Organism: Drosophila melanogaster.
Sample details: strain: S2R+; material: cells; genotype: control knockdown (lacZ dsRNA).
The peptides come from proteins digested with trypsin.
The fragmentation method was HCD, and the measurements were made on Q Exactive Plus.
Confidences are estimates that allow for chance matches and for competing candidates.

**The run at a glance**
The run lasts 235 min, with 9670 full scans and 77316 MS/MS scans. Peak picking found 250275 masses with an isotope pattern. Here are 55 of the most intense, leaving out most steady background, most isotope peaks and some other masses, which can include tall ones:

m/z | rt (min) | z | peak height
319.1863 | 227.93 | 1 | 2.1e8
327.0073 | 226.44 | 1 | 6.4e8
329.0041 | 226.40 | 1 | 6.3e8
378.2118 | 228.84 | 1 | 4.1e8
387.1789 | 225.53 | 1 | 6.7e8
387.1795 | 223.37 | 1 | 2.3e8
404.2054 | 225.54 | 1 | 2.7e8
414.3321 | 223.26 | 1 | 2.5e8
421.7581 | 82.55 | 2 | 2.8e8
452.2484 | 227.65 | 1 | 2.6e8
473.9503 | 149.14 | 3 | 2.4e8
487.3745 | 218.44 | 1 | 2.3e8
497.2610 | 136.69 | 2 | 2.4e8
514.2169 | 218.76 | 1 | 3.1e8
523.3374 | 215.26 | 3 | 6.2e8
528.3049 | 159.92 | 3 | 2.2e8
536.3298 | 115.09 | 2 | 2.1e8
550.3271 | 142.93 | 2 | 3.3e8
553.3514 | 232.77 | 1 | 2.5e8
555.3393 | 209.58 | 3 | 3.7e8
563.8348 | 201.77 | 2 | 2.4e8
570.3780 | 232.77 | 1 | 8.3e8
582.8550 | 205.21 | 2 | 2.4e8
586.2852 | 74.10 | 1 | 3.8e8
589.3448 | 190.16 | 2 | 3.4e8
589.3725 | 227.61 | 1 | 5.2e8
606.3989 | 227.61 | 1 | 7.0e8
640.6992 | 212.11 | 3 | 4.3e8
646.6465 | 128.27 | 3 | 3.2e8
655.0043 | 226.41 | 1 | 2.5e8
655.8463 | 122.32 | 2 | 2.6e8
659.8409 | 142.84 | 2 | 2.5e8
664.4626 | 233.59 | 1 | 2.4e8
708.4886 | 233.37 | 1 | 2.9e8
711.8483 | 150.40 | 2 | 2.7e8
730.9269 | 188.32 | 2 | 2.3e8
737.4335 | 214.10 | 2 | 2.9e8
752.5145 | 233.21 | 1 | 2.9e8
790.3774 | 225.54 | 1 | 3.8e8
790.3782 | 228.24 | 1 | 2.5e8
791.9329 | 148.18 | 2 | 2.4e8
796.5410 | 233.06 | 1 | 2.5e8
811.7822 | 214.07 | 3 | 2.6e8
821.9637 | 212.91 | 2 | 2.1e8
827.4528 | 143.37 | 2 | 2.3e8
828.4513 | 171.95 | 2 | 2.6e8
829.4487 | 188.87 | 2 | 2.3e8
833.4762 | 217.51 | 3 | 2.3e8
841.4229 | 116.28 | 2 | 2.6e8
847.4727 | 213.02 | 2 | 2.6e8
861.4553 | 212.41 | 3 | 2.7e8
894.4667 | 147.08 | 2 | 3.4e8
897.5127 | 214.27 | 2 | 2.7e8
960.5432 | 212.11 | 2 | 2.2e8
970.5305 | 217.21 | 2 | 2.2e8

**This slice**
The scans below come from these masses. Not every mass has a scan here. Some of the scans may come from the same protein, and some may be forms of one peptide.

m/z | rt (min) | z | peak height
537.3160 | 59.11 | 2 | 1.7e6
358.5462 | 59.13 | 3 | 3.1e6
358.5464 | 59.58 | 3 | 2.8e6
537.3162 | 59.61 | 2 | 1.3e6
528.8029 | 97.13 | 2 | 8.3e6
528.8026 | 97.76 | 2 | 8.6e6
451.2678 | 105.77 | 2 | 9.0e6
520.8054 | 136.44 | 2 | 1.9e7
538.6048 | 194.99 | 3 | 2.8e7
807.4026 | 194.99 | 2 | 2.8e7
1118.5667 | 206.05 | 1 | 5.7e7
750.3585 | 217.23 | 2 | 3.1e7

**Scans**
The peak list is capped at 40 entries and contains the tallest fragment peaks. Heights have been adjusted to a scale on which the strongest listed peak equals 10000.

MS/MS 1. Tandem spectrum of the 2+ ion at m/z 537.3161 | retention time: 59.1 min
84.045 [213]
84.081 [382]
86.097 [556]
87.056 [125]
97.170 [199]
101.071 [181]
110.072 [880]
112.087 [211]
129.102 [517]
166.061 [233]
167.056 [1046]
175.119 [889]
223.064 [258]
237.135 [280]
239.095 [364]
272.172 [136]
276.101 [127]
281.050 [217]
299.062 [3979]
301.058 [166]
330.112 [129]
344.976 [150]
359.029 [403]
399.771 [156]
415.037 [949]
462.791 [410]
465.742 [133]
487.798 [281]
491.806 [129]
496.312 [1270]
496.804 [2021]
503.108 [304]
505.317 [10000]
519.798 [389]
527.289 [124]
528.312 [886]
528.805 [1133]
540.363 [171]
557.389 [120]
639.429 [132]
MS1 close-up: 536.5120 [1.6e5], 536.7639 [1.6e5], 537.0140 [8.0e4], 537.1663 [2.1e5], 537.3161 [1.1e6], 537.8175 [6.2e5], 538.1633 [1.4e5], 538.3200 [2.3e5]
Best candidate: QM[+15.9949]AAVLLRR (0.90)
Source protein: FI07923p (Karybeta3, Q9VN44)
Peak assignments: imm Q-NH3 (84.045), imm L/I (86.097), a(1) (101.071), imm R-NH3 (112.087), y(1) (175.119), b(2) (276.101), b(3)-NH3 (330.112), y(7) 2+ (399.771), precursor-CH4SO 2+ (505.317), precursor-H2O 2+ (528.312), precursor-NH3 2+ (528.805), y(4)-NH3 (540.363), y(4) (557.389), y(5)-NH3 (639.429)

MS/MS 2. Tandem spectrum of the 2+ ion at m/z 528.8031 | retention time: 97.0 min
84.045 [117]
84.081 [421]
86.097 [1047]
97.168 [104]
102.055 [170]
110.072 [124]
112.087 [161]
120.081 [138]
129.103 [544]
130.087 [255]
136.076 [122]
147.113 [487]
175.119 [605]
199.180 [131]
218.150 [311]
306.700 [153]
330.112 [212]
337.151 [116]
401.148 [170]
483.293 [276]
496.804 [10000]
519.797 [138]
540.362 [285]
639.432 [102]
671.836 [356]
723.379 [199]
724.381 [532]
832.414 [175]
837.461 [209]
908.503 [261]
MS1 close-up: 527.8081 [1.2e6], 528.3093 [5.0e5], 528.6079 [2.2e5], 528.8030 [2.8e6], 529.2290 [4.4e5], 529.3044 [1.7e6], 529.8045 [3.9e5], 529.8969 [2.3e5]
Best candidate: [-17.0265]-QM[+15.9949]AAVLLRR (0.90)
Source protein: FI07923p (Karybeta3, Q9VN44)
Peak assignments: a(1) (84.045), imm L/I (86.097), imm R-NH3 (112.087), y(1) (175.119), b(3) (330.112), b(4)-CH4SO (337.151), b(4) (401.148), precursor-CH4SO 2+ (496.804), precursor-H2O 2+ (519.797), y(4)-NH3 (540.362), y(5)-NH3 (639.432)

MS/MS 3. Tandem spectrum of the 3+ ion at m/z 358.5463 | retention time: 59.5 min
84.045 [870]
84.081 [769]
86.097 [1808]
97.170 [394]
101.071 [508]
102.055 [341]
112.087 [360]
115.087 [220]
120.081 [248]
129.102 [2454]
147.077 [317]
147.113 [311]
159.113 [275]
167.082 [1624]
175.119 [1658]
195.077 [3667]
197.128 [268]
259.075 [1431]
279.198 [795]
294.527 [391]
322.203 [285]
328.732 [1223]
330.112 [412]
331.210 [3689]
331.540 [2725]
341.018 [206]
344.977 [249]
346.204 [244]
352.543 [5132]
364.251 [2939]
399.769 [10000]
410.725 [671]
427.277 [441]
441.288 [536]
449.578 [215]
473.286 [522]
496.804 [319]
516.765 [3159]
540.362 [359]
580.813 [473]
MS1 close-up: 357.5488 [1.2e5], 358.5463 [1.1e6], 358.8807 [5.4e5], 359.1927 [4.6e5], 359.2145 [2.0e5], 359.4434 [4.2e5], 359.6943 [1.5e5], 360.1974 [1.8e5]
Best candidate: QM[+15.9949]AAVLLRR (0.99)
Source protein: FI07923p (Karybeta3, Q9VN44)
Peak assignments: imm Q-NH3 (84.045), imm L/I (86.097), a(1) (101.071), imm R-NH3 (112.087), y(1) (175.119), b(2)-NH3 (259.075), y(4) 2+ (279.198), y(5) 2+ (328.732), b(3)-NH3 (330.112), precursor-H2O 3+ (352.543), y(6) 2+ (364.251), y(7) 2+ (399.769), y(3)-NH3 (427.277), y(8)-CH4SO 2+ (441.288), y(8) 2+ (473.286), y(4)-NH3 (540.362)

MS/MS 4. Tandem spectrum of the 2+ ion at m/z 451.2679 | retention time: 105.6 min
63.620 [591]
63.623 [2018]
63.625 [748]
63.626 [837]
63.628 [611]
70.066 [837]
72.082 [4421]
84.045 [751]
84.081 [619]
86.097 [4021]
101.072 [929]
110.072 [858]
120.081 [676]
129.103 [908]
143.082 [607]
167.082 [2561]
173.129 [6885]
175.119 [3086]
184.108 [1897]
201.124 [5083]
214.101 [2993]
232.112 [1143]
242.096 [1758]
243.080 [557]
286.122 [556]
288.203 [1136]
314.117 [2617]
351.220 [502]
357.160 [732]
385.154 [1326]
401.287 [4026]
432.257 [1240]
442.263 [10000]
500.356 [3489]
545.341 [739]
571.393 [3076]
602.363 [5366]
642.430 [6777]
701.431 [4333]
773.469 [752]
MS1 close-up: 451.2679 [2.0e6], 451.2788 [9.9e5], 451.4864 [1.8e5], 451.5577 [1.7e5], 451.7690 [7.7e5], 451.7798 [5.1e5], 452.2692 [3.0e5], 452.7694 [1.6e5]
Best candidate: QMAAVLLR (0.99)
Source protein: FI07923p (Karybeta3, Q9VN44)
Peak assignments: imm V (72.082), imm Q-NH3 (84.045), imm L/I (86.097), a(1) (101.072), int(AA) (143.082), y(1) (175.119), a(2) (232.112), b(2)-H2O (242.096), b(2)-NH3 (243.080), y(2) (288.203), b(3)-NH3 (314.117), b(4)-NH3 (385.154), y(3) (401.287), precursor-H2O 2+ (442.263), y(4) (500.356), y(5) (571.393), y(6) (642.430), y(7) (773.469)
Likely interfering peptide: SLVGLSVAR [z=2] - b(2) (201.124), y(4) (432.257), y(5) (545.341), y(6) (602.363), y(7) (701.431)

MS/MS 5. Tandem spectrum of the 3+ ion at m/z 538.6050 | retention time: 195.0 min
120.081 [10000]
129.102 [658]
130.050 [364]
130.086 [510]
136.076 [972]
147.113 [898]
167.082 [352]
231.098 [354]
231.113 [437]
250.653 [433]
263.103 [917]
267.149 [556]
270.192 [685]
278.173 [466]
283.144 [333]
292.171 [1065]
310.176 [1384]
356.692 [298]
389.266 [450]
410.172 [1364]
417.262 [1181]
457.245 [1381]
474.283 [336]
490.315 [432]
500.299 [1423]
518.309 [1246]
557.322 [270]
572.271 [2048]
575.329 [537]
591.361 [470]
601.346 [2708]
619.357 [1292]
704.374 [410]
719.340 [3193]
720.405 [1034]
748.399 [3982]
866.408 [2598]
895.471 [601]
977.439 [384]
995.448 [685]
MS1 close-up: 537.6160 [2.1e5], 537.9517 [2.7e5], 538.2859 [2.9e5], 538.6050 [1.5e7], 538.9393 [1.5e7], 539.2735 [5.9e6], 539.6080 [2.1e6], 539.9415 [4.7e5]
Best candidate: RLFTTEFFDFYK (0.99)
Source protein: FI07923p (Karybeta3, Q9VN44)
Peak assignments: imm F (120.081), y(1)-H2O (129.102), y(1)-NH3 (130.086), imm Y (136.076), y(1) (147.113), int(TE) (231.098), b(4)-H2O 2+ (250.653), int(FD) (263.103), b(2) (270.192), y(2) (310.176), a(3) (389.266), int(FFD) (410.172), b(3) (417.262), y(3) (457.245), a(4) (490.315), b(4)-H2O (500.299), b(4) (518.309), y(4) (572.271), a(5) (591.361), b(5)-H2O (601.346), b(5) (619.357), y(5) (719.340), a(6) (720.405), b(6) (748.399), y(6) (866.408), b(7) (895.471), y(7)-H2O (977.439), y(7) (995.448)

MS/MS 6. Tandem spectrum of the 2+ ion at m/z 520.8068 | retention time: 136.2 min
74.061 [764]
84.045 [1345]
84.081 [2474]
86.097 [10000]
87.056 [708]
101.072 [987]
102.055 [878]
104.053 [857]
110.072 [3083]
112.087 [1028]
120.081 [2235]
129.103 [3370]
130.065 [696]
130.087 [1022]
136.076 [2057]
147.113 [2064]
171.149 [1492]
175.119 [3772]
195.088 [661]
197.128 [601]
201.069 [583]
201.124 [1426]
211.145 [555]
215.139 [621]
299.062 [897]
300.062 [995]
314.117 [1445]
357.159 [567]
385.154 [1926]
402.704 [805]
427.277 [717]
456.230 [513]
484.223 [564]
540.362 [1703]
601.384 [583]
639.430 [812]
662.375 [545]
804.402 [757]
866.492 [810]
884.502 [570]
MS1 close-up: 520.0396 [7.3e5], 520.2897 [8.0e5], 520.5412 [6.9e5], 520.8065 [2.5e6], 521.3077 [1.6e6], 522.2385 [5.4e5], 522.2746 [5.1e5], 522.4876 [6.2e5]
Relative to scan 2, this peptide measures about 15.99 Da lighter. The peaks in common include that scan's y(1). Moved by the same mass: scan 2's b(3) to 314.117, b(4) to 385.154.
Best candidate: [-17.0265]-QMAAVLLRR (0.95)
Source protein: FI07923p (Karybeta3, Q9VN44)
Peak assignments: a(1) (84.045), imm L/I (86.097), imm Q (101.072), imm M (104.053), imm R-NH3 (112.087), y(1) (175.119), b(3) (314.117), a(4) (357.159), b(4) (385.154), y(3)-NH3 (427.277), a(5) (456.230), b(5) (484.223), y(4)-NH3 (540.362), y(5)-NH3 (639.430), b(8) (866.492)

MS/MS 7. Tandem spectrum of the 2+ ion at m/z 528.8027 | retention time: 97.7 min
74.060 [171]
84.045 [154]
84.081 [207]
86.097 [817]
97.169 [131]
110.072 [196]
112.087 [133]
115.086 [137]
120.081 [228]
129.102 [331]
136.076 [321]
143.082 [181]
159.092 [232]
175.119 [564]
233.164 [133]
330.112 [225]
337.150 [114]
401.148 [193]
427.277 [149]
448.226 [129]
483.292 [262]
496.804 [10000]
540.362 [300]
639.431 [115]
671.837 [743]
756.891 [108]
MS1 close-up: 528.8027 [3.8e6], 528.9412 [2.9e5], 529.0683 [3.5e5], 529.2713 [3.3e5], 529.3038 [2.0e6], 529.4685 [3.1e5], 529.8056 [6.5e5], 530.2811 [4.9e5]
Same precursor as scan 2. Recurring here: that scan's b(3), b(4) and y(1).
Best candidate: [-17.0265]-QM[+15.9949]AAVLLRR (0.90)
Source protein: FI07923p (Karybeta3, Q9VN44)
Peak assignments: a(1) (84.045), imm L/I (86.097), imm R-NH3 (112.087), y(1) (175.119), b(3) (330.112), b(4)-CH4SO (337.150), b(4) (401.148), y(3)-NH3 (427.277), precursor-CH4SO 2+ (496.804), y(4)-NH3 (540.362), y(5)-NH3 (639.431)

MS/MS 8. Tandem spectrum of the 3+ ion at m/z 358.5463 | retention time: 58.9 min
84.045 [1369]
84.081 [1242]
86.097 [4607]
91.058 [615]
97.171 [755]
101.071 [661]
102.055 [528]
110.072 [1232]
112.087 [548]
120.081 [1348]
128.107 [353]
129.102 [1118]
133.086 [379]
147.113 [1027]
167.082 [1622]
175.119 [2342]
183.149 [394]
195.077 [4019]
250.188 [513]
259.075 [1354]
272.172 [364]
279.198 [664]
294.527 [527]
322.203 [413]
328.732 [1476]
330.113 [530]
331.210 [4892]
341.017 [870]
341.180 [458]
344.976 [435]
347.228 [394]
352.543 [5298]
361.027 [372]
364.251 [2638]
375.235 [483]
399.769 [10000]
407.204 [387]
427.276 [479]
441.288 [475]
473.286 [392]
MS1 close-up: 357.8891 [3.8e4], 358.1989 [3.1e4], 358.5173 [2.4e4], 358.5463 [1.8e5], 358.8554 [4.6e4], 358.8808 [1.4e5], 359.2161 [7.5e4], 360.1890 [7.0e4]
The same precursor as scan 3. The peaks in common include scan 3's y(1), y(4) 2+, y(5) 2+, y(6) 2+, y(7) 2+ and y(8) 2+.
Best candidate: QM[+15.9949]AAVLLRR (0.99)
Source protein: FI07923p (Karybeta3, Q9VN44)
Peak assignments: imm Q-NH3 (84.045), imm L/I (86.097), a(1) (101.071), imm R-NH3 (112.087), y(1) (175.119), b(2)-NH3 (259.075), y(4) 2+ (279.198), y(5) 2+ (328.732), b(3)-NH3 (330.113), precursor-H2O 3+ (352.543), y(6) 2+ (364.251), y(7) 2+ (399.769), y(3)-NH3 (427.276), y(8)-CH4SO 2+ (441.288), y(8) 2+ (473.286)

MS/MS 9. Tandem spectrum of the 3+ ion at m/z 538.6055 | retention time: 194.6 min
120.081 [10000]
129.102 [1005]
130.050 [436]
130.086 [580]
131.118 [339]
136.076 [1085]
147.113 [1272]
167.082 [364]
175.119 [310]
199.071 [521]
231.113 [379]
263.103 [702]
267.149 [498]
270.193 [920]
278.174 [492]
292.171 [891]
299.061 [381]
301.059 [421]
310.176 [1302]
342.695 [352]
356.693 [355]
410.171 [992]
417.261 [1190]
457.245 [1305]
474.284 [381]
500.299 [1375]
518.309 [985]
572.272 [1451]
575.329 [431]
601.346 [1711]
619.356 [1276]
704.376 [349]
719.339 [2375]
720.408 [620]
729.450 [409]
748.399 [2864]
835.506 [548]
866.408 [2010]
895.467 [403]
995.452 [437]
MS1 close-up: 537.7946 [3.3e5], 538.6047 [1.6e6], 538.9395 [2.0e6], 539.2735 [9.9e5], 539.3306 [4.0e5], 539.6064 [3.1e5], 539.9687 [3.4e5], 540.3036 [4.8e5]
Same precursor as scan 5 and at about the same time. Shared peaks include that scan's b(7), y(1), y(2), y(3), y(4), y(5), y(6) and y(7).
Best candidate: RLFTTEFFDFYK (0.99)
Source protein: FI07923p (Karybeta3, Q9VN44)
Peak assignments: imm F (120.081), y(1)-H2O (129.102), y(1)-NH3 (130.086), imm Y (136.076), y(1) (147.113), int(FD) (263.103), b(2) (270.193), y(2) (310.176), int(FFD) (410.171), b(3) (417.261), y(3) (457.245), b(4)-H2O (500.299), b(4) (518.309), y(4) (572.272), b(5)-H2O (601.346), b(5) (619.356), y(5) (719.339), a(6) (720.408), b(6) (748.399), y(6) (866.408), b(7) (895.467), y(7) (995.452)

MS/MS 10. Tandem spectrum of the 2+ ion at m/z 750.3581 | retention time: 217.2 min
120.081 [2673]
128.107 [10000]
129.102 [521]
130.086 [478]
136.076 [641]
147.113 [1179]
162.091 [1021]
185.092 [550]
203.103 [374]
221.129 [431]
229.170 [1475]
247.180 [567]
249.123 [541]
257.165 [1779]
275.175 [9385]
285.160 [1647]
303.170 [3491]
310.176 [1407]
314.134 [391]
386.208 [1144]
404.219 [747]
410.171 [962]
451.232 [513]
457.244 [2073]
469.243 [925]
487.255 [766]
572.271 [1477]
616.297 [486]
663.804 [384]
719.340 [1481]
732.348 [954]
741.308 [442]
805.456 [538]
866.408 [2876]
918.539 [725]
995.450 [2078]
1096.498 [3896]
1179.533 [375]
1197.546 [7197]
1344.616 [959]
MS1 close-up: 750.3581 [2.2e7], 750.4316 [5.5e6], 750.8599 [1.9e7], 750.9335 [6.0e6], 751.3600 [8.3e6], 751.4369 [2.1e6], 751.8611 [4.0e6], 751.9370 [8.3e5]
Relative to scan 5, this peptide measures about 114.09 Da lighter. The peaks in common include scan 5's y(1), y(2), y(3), y(4), y(5), y(6) and y(7). Shifted by that mass: that scan's b(3) to 303.170 (b(2) here), b(4) to 404.219 (b(3) here).
Best candidate: [+42.0106]-LFTTEFFDFYK (0.80)
Source protein: FI07923p (Karybeta3, Q9VN44), if the peptide is right
Peak assignments: imm F (120.081), a(1) (128.107), y(1)-H2O (129.102), y(1)-NH3 (130.086), imm Y (136.076), y(1) (147.113), int(TT-H2O) (185.092), int(TT) (203.103), int(FT-CO) (221.129), int(FT) (249.123), a(2) (275.175), b(2)-H2O (285.160), b(2) (303.170), y(2) (310.176), b(3)-H2O (386.208), b(3) (404.219), int(FFD) (410.171), y(3) (457.244), b(4)-H2O (487.255), y(4) (572.271), b(5)-H2O (616.297), y(10)-H2O 2+ (663.804), y(5) (719.340), y(6) (866.408), y(7) (995.450), y(8) (1096.498), y(9)-H2O (1179.533), y(9) (1197.546), y(10) (1344.616)

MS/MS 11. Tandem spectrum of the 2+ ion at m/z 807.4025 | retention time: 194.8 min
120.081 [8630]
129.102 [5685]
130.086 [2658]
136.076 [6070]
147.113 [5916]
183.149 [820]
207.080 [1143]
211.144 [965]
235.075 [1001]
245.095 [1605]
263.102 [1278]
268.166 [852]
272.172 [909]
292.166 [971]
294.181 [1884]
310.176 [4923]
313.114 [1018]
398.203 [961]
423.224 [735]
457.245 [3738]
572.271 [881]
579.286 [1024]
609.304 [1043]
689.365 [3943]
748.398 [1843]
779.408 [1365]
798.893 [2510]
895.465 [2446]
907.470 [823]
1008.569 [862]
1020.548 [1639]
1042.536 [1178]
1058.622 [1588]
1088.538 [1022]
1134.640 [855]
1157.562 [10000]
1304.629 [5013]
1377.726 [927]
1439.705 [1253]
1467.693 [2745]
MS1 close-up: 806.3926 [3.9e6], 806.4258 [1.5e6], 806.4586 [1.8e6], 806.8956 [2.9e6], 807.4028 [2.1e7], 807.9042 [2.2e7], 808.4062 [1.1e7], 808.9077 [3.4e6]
The same neutral mass as scan 5, in a different charge state and at about the same time. Recurring here: that scan's b(6), b(7), y(1), y(2), y(3) and y(4).
Best candidate: RLFTTEFFDFYK (0.99)
Source protein: FI07923p (Karybeta3, Q9VN44)
Peak assignments: imm F (120.081), y(1)-H2O (129.102), y(1)-NH3 (130.086), imm Y (136.076), y(1) (147.113), int(FD) (263.102), y(2)-H2O (292.166), y(2) (310.176), y(3) (457.245), y(4) (572.271), b(9) 2+ (579.286), b(6) (748.398), precursor-NH3 2+ (798.893), b(7) (895.465), b(8) (1042.536), b(9) (1157.562), b(10) (1304.629), a(11) (1439.705), b(11) (1467.693)
Likely interfering peptide: M[+15.9949]SPM[+15.9949]IIQGLWEFK [z=2] - b(2) (235.075), y(2) (294.181), y(3) (423.224), y(4) (609.304), y(6) (779.408), y(7) (907.470), y(8) (1020.548), y(11) (1377.726)

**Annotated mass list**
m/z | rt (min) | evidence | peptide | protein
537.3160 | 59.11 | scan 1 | QM[+15.9949]AAVLLRR | Karybeta3
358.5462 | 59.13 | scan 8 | QM[+15.9949]AAVLLRR | Karybeta3
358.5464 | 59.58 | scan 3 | QM[+15.9949]AAVLLRR | Karybeta3
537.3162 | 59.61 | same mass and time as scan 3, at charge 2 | QM[+15.9949]AAVLLRR | Karybeta3
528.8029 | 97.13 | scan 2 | [-17.0265]-QM[+15.9949]AAVLLRR | Karybeta3
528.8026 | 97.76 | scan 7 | [-17.0265]-QM[+15.9949]AAVLLRR | Karybeta3
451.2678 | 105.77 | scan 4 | QMAAVLLR | Karybeta3
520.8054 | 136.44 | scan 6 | [-17.0265]-QMAAVLLRR | Karybeta3
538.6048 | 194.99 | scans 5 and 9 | RLFTTEFFDFYK | Karybeta3
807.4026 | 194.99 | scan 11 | RLFTTEFFDFYK | Karybeta3
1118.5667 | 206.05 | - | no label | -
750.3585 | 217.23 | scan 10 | [+42.0106]-LFTTEFFDFYK (uncertain) | Karybeta3, if the peptide is right

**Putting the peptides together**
- Scans 1, 2, 3, 4, 5, 6, 7, 8, 9 and 11: 3 peptides of FI07923p (Karybeta3, Q9VN44). These scans cover residues 57-76 of its 1105 residues. Scan 10 may belong here too.